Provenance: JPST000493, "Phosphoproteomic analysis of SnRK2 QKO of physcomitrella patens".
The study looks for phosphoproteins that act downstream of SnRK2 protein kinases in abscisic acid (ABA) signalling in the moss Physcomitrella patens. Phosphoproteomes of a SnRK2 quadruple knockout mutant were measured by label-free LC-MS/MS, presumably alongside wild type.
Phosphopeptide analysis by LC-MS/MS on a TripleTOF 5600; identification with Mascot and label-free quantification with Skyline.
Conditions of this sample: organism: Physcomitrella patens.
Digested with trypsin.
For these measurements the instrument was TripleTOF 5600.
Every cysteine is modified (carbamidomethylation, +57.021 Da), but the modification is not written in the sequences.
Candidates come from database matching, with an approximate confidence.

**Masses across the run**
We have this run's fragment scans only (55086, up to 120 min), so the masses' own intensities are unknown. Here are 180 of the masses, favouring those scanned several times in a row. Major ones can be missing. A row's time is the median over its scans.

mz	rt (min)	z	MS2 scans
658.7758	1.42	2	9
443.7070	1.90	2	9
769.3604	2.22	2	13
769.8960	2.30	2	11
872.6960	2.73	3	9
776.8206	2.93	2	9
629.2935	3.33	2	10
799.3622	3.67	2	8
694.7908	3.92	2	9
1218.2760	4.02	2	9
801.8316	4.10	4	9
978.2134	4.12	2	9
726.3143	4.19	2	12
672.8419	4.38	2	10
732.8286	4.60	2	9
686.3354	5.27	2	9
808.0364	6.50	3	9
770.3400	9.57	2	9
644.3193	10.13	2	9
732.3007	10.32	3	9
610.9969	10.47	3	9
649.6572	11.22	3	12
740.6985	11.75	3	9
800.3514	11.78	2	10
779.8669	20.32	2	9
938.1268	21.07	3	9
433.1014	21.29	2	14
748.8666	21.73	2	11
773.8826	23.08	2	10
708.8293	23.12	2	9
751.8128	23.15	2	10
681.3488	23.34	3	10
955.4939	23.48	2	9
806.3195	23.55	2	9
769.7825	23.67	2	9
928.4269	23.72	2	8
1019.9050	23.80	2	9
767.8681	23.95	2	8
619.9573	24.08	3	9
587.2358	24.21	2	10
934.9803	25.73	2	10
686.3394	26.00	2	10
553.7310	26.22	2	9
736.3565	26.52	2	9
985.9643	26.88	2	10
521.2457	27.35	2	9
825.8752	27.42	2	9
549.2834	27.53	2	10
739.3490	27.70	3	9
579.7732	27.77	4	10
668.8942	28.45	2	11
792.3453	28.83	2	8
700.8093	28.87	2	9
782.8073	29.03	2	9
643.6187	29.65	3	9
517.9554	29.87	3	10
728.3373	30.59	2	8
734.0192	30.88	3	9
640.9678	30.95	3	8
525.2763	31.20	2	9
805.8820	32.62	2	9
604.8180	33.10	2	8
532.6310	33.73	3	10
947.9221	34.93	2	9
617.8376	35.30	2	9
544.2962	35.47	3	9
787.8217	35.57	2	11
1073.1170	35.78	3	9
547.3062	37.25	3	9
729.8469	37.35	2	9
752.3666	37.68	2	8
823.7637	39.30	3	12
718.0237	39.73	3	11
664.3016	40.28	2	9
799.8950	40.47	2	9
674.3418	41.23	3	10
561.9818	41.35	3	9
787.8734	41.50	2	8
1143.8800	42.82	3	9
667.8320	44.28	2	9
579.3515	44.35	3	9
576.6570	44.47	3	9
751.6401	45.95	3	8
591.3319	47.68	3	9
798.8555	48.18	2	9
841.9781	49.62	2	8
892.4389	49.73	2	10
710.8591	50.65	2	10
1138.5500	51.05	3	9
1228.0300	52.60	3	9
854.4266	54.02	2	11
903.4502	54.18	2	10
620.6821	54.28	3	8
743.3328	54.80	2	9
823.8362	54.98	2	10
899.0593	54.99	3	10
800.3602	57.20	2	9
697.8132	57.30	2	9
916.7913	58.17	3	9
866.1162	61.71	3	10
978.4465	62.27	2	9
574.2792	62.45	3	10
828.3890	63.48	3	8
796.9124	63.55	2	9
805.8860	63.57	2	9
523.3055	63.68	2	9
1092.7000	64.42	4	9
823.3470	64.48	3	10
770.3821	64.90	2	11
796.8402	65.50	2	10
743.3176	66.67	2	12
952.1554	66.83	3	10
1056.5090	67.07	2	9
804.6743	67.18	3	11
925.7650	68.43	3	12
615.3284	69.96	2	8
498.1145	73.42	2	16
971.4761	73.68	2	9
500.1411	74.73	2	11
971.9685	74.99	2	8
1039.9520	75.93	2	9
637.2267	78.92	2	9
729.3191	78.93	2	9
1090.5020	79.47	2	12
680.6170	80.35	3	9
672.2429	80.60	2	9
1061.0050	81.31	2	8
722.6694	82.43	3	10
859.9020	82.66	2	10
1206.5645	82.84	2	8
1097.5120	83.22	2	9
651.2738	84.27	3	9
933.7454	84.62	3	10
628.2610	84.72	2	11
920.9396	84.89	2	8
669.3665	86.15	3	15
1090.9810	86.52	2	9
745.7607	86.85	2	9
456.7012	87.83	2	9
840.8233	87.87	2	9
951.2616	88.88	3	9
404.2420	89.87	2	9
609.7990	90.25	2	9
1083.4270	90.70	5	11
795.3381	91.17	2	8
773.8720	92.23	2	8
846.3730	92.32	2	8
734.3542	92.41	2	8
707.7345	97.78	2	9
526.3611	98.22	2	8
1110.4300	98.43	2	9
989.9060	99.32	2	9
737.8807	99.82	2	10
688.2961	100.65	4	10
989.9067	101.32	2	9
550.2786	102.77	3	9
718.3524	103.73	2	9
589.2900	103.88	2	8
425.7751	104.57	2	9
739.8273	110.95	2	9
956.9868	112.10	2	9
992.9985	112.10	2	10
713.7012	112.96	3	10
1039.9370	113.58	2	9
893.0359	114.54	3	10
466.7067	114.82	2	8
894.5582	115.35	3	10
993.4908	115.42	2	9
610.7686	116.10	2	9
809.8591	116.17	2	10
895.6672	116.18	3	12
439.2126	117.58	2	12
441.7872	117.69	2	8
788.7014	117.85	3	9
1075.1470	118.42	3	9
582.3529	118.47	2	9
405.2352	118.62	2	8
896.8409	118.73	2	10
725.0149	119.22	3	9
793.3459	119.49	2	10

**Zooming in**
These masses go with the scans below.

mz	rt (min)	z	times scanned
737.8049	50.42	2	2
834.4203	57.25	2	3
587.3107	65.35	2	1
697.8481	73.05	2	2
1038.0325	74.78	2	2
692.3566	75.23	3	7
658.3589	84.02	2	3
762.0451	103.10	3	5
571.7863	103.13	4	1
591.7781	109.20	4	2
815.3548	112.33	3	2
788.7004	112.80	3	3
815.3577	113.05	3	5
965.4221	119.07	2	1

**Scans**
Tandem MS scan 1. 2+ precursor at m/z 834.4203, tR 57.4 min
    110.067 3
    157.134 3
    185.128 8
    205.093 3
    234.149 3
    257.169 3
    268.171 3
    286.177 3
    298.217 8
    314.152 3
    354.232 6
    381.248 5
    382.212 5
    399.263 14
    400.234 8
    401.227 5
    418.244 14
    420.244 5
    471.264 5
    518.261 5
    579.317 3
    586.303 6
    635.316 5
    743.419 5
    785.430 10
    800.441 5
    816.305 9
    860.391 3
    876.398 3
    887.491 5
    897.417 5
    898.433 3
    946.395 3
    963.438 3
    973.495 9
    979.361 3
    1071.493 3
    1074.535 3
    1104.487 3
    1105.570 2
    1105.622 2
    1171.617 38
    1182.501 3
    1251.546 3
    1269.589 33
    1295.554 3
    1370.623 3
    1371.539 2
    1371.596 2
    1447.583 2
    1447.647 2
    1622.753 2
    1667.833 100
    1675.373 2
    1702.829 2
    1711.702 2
Candidates, best first: {"LALTPTSSGASLGLS[+79.9663]GR": "very likely, 85%", "LALTPTSSGAS[+79.9663]LGLSGR": "long shot, 5%"}
The fragments leave the site open.
Peak labels under the best match:
ion	m/z
a2+	157.134
b2+	185.128
internal ALT	286.177
b3+	298.217
b4-H2O+	381.248
b4+	399.263
y5-H3PO4+	471.264
y13-H3PO4++	586.303
precursor-H3PO4++	785.430
y9+	897.417
y11-H3PO4+	973.495
y11+	1071.493
y12-H3PO4+	1074.535
y13-H3PO4+	1171.617
y13+	1269.589
y14+	1370.623
precursor+	1667.833

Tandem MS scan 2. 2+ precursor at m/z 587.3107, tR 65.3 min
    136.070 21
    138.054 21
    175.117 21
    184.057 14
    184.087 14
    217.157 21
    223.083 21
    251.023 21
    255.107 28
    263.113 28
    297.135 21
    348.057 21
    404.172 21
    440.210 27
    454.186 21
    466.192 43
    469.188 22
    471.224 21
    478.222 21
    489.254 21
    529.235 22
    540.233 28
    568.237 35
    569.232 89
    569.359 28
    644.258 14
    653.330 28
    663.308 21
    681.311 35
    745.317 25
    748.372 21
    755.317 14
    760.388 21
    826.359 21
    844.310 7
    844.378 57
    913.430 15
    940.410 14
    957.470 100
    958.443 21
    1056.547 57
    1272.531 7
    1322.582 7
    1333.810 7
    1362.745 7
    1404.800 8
Candidates, best first: {"VTDDHIYLVV": "near certain, 98%"}
Peak labels:
ion	m/z
y2+	217.157
b5+	568.237
a6+	653.330
b6-H2O+	663.308
b6+	681.311
b7-H2O+	826.359
b7+	844.378
b8+	957.470
b9+	1056.547

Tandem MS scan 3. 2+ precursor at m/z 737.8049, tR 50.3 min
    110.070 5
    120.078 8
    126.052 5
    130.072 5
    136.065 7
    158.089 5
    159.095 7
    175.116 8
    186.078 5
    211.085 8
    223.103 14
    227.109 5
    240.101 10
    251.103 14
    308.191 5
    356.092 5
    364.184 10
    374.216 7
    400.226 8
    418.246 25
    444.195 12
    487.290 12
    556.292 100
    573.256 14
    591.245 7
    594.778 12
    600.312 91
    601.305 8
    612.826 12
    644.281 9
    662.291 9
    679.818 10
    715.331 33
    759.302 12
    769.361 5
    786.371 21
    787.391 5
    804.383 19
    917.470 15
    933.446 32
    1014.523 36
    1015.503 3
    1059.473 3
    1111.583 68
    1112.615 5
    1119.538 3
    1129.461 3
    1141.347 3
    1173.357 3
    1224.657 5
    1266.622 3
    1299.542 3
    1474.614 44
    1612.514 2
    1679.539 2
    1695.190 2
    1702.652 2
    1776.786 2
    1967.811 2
Candidates, best first: {"STS[+79.9663]WFADPEAQR": "likely, 75%", "S[+79.9663]TSWFADPEAQR": "long shot, 15%", "ST[+79.9663]SWFADPEAQR": "long shot, 5%"}
The fragments leave the site open.
Peak labels under the best match:
ion	m/z
imm F	120.078
y1+	175.116
b3+	356.092
y3+	374.216
b4-H3PO4+	444.195
b5-H3PO4+	591.245
y10-H3PO4++	594.778
y5+	600.312
b6-H3PO4+	662.291
y6+	715.331
y7-NH3+	769.361
y7+	786.371
y8+	933.446
y9+	1119.538
precursor+	1474.614

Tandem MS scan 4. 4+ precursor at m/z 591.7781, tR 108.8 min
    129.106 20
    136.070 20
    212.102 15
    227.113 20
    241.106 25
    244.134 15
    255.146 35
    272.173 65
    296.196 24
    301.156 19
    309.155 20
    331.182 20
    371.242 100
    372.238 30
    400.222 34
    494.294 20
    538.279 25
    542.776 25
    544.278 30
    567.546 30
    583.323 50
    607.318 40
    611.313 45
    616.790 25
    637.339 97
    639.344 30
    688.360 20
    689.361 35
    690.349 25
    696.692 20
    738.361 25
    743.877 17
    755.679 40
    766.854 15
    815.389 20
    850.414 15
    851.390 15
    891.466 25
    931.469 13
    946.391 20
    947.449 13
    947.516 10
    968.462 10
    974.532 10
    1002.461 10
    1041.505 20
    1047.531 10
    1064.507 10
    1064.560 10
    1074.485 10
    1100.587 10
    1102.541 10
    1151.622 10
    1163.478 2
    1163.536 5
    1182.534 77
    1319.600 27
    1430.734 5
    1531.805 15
Candidates, best first: {"VGSRPGT[+79.9663]PGGVSSRPQT[+79.9663]PDVPR": "likely, 65%", "VGS[+79.9663]RPGTPGGVSSRPQT[+79.9663]PDVPR": "long shot, 30%"}
The fragments leave the site open.
Peak labels under the best match:
ion	m/z
internal PGG	212.102
b3+	244.134
y2-NH3+	255.146
y2+	272.173
y3+	371.242
y5+	583.323
y11-H3PO4++	611.313
y10++	616.790
b7-H3PO4+	637.339
b14-H3PO4++	639.344
y13-H3PO4++	689.361
y13++	738.361
y21+++	755.679
y14++	766.854
y15++	815.389
y8-H3PO4+	891.466
b11-H3PO4+	947.516
y11+	1319.600
y15-H3PO4+	1531.805

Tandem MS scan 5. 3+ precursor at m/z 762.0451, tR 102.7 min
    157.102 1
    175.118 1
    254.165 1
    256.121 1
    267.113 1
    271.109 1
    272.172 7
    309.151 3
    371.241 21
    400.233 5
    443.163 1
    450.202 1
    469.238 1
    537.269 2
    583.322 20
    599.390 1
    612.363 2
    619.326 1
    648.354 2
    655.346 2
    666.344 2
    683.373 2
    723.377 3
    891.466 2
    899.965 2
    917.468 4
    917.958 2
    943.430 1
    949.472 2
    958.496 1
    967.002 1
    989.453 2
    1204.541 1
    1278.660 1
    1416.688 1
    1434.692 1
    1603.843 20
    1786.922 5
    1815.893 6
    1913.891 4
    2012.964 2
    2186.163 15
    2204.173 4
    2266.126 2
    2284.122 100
Candidates, best first: {"VGSRPGTPGGVSSRPQT[+79.9663]PDVPR": "very likely, 90%"}
Peak labels:
ion	m/z
y1+	175.118
y2+	272.172
y3+	371.241
b4+	400.233
y4-NH3+	469.238
b6-NH3+	537.269
y5+	583.322
b14++	648.354
b7+	655.346
y8-H3PO4+	891.466
y8+	989.453
b14-NH3+	1278.660
b17-H3PO4+	1603.843
y18-H3PO4+	1786.922
b19-H3PO4+	1815.893
b19+	1913.891
b20+	2012.964
precursor+	2284.122

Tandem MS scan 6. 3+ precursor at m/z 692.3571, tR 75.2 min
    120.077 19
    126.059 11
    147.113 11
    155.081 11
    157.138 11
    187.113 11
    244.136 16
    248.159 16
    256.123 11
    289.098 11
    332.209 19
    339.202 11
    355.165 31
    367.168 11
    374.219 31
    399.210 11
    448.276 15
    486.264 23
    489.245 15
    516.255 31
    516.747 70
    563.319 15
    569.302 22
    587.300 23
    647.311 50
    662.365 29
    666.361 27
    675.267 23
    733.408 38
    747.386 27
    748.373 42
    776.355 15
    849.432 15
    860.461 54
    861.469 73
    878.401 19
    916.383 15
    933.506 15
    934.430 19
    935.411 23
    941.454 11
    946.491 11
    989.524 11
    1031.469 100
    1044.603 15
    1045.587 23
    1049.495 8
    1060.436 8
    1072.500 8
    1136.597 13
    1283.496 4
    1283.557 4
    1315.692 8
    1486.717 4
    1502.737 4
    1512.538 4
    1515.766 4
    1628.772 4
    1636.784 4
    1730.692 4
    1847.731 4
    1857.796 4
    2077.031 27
Candidates, best first: {"LAPPPPPFGGLPGTESADQAR": "very likely, 90%"}
Peak labels:
ion	m/z
y3+	374.219
y4+	489.245
y10++	516.255
y6+	647.311
y7+	776.355
y9+	934.430
y10+	1031.469
b11+	1044.603
y15+	1502.737
b16+	1515.766

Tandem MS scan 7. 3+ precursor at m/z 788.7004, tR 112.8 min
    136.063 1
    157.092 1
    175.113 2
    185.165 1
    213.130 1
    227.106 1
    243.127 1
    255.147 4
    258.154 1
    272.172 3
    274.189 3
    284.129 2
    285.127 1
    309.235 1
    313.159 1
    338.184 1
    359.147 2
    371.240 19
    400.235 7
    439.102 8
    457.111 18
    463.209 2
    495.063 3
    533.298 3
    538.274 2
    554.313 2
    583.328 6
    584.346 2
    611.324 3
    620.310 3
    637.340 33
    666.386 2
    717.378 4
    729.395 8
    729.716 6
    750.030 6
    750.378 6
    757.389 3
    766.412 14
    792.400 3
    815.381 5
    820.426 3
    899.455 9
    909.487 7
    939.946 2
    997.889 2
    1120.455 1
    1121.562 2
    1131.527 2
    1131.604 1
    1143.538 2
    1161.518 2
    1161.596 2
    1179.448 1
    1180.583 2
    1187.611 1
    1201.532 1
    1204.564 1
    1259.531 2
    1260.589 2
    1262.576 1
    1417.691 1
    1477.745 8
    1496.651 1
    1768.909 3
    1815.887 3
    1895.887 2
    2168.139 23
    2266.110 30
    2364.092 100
Compared with scan 5, the neutral mass is about 79.97 Da heavier. The peaks in common include that scan's b4+, y2+, y3+ and y5+.
Candidates, best first: {"VGSRPGT[+79.9663]PGGVSS[+79.9663]RPQTPDVPR": "toss-up, 55%", "VGSRPGT[+79.9663]PGGVS[+79.9663]SRPQTPDVPR": "long shot, 35%"}
The fragments leave the site open.
Peak labels under the best match:
ion	m/z
y2-NH3+	255.147
y2+	272.172
y3+	371.240
b4+	400.235
y9++	533.298
b6+	554.313
y5+	583.328
y11-H3PO4++	611.324
b7-H3PO4+	637.340
y15-H3PO4++	766.412
y15++	815.381
y8+	909.487
b13-H3PO4+	1201.532
b19-H3PO4+	1895.887
precursor+	2364.092

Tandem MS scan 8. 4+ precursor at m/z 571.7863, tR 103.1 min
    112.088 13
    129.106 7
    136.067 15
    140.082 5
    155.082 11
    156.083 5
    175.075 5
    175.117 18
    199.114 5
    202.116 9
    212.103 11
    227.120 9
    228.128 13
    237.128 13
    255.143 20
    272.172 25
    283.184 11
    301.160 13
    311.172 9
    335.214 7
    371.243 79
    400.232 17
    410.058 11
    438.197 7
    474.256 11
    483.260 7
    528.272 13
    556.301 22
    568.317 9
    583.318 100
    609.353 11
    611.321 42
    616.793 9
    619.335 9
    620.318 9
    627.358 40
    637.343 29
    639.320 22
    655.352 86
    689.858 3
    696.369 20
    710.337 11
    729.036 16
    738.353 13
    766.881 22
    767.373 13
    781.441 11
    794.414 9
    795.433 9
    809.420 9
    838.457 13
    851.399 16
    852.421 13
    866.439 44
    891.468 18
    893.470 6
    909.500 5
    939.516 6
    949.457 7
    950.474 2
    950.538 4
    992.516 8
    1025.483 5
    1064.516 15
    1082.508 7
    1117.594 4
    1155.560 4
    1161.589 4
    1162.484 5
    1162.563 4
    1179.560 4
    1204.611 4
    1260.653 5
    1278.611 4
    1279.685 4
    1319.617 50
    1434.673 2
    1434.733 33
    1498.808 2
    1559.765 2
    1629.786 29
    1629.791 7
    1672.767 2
Same neutral mass as scan 5, at another charge and at about the same time. Shared peaks include that scan's b4+, b7+, y1+, y2+, y3+ and y5+.
Candidates, best first: {"VGSRPGTPGGVSSRPQT[+79.9663]PDVPR": "very likely, 95%"}
Peak labels:
ion	m/z
imm R-NH3	112.088
internal PG	155.082
y1+	175.117
internal PGG	212.103
y2-NH3+	255.143
y2+	272.172
internal GSR	301.160
internal PGGV	311.172
y3+	371.243
b4+	400.232
b11-H2O++	474.256
b11++	483.260
y5+	583.318
y11-H3PO4++	611.321
y10++	616.793
a7+	627.358
b7-H2O+	637.343
b7+	655.352
y21+++	729.036
y13++	738.353
y7-H3PO4+	794.414
b9+	809.420
a10+	838.457
b17++	851.399
b10+	866.439
y8-H3PO4+	891.468
y20++	1064.516
y11+	1319.617
y14-H3PO4+	1434.733
y15+	1629.786

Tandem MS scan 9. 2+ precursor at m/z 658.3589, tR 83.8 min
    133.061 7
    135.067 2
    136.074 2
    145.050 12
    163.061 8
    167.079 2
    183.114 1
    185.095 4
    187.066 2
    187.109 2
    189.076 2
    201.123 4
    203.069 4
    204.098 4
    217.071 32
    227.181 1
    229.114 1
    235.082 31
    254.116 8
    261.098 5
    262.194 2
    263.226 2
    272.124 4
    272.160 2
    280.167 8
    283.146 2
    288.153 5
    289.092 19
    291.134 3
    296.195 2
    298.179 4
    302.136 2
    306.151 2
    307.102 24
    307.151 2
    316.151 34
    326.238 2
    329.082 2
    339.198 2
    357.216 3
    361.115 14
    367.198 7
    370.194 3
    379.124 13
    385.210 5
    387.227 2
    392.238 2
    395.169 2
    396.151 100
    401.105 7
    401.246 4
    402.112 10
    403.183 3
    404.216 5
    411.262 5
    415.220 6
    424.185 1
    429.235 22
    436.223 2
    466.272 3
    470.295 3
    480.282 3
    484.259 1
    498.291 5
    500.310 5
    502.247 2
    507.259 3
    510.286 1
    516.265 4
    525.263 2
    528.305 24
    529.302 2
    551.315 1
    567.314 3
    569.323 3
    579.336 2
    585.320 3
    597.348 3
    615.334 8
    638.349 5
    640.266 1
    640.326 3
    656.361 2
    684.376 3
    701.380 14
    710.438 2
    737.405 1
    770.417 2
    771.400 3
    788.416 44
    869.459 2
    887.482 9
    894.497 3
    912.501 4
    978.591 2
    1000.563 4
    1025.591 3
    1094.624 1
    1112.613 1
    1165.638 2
Candidates, best first: {"SDIIVSPSILSAN": "near certain, 99%"}
Peak labels:
ion	m/z
y1+	133.061
b2+	203.069
y2+	204.098
internal SPS-H2O	254.116
internal SPS	272.124
internal LSA	272.160
internal PSI-H2O	280.167
a3+	288.153
y3+	291.134
internal PSI	298.179
b3+	316.151
internal SPSI	385.210
y4+	404.216
internal PSIL	411.262
b4+	429.235
internal PSILS	498.291
a5+	500.310
b5-H2O+	510.286
b5+	528.305
b6+	615.334
y7+	701.380
y8-H2O+	770.417
y8-NH3+	771.400
y8+	788.416
y9-H2O+	869.459
y9+	887.482
b9-H2O+	894.497
b9+	912.501
y10+	1000.563
b10+	1025.591
b11-H2O+	1094.624
b11+	1112.613
b12-H2O+	1165.638

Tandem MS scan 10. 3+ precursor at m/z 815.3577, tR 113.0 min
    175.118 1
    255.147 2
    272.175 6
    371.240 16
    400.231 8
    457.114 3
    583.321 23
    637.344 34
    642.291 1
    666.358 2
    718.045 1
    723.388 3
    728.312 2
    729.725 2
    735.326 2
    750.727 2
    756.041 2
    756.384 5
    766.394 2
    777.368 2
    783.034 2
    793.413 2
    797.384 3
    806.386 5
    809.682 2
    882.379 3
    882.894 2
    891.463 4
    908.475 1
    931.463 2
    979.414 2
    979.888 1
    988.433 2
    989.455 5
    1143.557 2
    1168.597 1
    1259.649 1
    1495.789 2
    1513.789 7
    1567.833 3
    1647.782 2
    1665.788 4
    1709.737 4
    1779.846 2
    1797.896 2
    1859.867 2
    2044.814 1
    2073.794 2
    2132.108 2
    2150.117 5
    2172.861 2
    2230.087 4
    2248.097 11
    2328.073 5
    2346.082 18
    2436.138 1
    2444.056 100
Candidates, best first: {"VGSRPGT[+79.9663]PGGVS[+79.9663]SRPQT[+79.9663]PDVPR": "toss-up, 45%", "VGSRPGT[+79.9663]PGGVSS[+79.9663]RPQT[+79.9663]PDVPR": "toss-up, 40%"}
The fragments leave the site open.
Peak labels under the best match:
ion	m/z
y1+	175.118
y2-NH3+	255.147
y2+	272.175
y3+	371.240
b4+	400.231
y5+	583.321
b7-H3PO4+	637.344
y6-H3PO4+	666.358
b14++	728.312
b7+	735.326
y15-H3PO4++	806.386
precursor-NH3+++	809.682
b17-H3PO4++	882.379
y8-H3PO4+	891.463
b18++	979.888
b19-H3PO4++	988.433
y8+	989.455
y15+	1709.737
y18+	2044.814
b19+	2073.794
b20+	2172.861
precursor+	2444.056

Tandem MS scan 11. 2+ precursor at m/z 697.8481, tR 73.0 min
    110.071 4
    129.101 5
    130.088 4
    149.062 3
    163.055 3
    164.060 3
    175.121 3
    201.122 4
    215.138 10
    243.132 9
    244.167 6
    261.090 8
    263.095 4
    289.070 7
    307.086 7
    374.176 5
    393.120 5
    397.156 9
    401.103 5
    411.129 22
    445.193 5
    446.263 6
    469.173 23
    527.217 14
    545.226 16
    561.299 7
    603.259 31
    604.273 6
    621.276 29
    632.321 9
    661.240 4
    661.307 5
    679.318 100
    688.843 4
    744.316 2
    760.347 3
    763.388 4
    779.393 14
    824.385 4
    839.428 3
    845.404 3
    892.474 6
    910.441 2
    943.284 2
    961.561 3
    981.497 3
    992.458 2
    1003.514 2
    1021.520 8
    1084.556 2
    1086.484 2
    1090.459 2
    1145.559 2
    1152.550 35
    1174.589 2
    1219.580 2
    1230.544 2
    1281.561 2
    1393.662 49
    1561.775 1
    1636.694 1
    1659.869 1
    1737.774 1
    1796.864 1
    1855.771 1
Candidates, best first: {"IEMELFADTTPK": "near certain, 99%"}
Peak labels:
ion	m/z
y1-H2O+	129.101
y1-NH3+	130.088
a2+	215.138
b2+	243.132
y2+	244.167
b3+	374.176
y4+	446.263
y6+	632.321
precursor-H2O++	688.843
y7+	779.393
y8+	892.474
y9-H2O+	1003.514
y9+	1021.520
y10+	1152.550

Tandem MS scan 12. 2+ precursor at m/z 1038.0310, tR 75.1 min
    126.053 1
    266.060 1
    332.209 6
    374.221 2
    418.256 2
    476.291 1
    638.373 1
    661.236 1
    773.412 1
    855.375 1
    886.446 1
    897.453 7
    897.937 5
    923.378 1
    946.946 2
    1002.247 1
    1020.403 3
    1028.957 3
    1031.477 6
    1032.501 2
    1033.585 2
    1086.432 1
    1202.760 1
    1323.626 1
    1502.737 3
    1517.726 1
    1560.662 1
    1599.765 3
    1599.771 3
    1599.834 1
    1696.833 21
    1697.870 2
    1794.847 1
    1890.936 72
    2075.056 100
The same neutral mass as scan 6, at another charge and at about the same time. Shared peaks include that scan's y3+, y10+ and y15+.
Candidates, best first: {"LAPPPPPFGGLPGTESADQAR": "very likely, 90%"}
Peak labels:
ion	m/z
y3+	374.221
b5+	476.291
y18++	897.453
y10+	1031.477
y15+	1502.737
y16+	1599.771
y17+	1696.833
y19+	1890.936
precursor+	2075.056

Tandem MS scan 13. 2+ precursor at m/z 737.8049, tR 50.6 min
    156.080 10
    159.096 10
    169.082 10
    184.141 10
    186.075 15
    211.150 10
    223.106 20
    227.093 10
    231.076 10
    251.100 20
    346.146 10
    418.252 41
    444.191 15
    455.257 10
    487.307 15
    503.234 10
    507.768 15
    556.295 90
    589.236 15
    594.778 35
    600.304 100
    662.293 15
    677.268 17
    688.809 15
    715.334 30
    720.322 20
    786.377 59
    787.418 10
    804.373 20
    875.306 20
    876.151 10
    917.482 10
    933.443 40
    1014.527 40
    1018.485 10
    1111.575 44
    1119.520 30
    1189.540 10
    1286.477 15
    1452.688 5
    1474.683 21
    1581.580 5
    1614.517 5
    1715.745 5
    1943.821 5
Candidates, best first: {"STS[+79.9663]WFADPEAQR": "toss-up, 45%", "S[+79.9663]TSWFADPEAQR": "toss-up, 40%", "ST[+79.9663]SWFADPEAQR": "long shot, 10%"}
The fragments leave the site open.
Peak labels under the best match:
ion	m/z
b4-H3PO4+	444.191
y10-H3PO4++	594.778
y5+	600.304
b6-H3PO4+	662.293
precursor-H3PO4++	688.809
y6+	715.334
y7+	786.377
b7+	875.306
y8+	933.443
y9+	1119.520

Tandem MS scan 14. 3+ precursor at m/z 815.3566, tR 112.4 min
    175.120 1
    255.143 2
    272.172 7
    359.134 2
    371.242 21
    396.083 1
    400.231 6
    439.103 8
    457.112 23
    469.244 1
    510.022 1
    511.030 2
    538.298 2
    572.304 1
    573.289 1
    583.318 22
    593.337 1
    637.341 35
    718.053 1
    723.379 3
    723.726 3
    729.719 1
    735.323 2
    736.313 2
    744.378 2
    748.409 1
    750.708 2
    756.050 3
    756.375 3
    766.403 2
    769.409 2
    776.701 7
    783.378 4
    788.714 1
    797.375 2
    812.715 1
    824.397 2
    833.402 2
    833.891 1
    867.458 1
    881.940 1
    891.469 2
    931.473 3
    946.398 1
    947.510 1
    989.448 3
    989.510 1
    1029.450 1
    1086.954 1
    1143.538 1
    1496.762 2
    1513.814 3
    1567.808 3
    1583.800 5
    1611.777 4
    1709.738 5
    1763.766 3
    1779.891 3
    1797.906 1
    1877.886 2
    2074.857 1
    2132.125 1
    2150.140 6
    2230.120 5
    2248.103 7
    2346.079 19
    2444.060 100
Candidates, best first: {"VGSRPGT[+79.9663]PGGVSS[+79.9663]RPQT[+79.9663]PDVPR": "toss-up, 50%", "VGSRPGT[+79.9663]PGGVS[+79.9663]SRPQT[+79.9663]PDVPR": "toss-up, 40%"}
The fragments leave the site open.
Peak labels under the best match:
ion	m/z
y1+	175.120
y2-NH3+	255.143
y2+	272.172
y3+	371.242
b4+	400.231
y4-NH3+	469.244
y5+	583.318
b7-H3PO4+	637.341
b7+	735.323
y8-H3PO4+	891.469
b10+	946.398
b11-H3PO4+	947.510
y8+	989.448
b20++	1086.954
y15-H3PO4+	1611.777
y15+	1709.738
b17-H3PO4+	1763.766
precursor+	2444.060

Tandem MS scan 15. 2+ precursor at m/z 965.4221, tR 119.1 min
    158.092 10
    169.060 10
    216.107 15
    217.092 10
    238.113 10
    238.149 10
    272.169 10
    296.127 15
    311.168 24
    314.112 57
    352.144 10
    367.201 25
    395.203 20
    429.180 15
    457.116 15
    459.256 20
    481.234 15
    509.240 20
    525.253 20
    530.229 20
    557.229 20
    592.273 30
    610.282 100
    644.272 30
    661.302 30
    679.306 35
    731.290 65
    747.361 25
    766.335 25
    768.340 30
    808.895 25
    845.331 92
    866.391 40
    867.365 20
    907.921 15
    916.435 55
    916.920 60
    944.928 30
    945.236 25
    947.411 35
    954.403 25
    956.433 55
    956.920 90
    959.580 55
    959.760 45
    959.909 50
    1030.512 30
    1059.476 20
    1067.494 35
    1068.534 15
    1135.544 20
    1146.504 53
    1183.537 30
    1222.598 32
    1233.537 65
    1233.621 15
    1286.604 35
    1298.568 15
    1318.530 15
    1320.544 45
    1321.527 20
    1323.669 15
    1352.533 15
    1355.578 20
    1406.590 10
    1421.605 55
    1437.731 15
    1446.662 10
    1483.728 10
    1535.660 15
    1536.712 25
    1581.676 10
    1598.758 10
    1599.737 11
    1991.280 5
Candidates, best first: {"[-17.0265]-QSPVNTSSSTLNSSGSVS[+79.9663]K": "very likely, 95%"}
Peak labels:
ion	m/z
b3+	296.127
y2+	314.112
y5-H3PO4+	459.256
b5+	509.240
y5+	557.229
b6-H2O+	592.273
b6+	610.282
y6+	644.272
b7-H2O+	679.306
y7+	731.290
y8-H3PO4+	747.361
b8-H2O+	766.335
y15++	768.340
y8+	845.331
y17++	866.391
precursor-H3PO4++	916.435
b10-H2O+	954.403
precursor-H2O++	956.433
precursor-NH3++	956.920
y10+	1059.476
b11-H2O+	1067.494
y12-H3PO4+	1135.544
y11+	1146.504
y13-H3PO4+	1222.598
y12+	1233.537
b13+	1286.604
y13+	1320.544
y14+	1421.605
y15+	1535.660
b17-H2O+	1598.758
b17-NH3+	1599.737

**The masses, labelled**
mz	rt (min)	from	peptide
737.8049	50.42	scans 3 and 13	STS[+79.9663]WFADPEAQR (site uncertain)
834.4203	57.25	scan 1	LALTPTSSGASLGLS[+79.9663]GR (site uncertain)
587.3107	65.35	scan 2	VTDDHIYLVV
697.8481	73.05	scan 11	IEMELFADTTPK
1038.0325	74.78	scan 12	LAPPPPPFGGLPGTESADQAR
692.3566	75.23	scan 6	LAPPPPPFGGLPGTESADQAR
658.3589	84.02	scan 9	SDIIVSPSILSAN
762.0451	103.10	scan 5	VGSRPGTPGGVSSRPQT[+79.9663]PDVPR
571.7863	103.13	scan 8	VGSRPGTPGGVSSRPQT[+79.9663]PDVPR
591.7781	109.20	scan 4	VGSRPGT[+79.9663]PGGVSSRPQT[+79.9663]PDVPR (site uncertain)
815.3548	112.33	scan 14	VGSRPGT[+79.9663]PGGVSS[+79.9663]RPQT[+79.9663]PDVPR (site uncertain)
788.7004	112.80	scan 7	VGSRPGT[+79.9663]PGGVSS[+79.9663]RPQTPDVPR (site uncertain)
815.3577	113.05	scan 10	VGSRPGT[+79.9663]PGGVS[+79.9663]SRPQT[+79.9663]PDVPR (site uncertain)
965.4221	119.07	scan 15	[-17.0265]-QSPVNTSSSTLNSSGSVS[+79.9663]K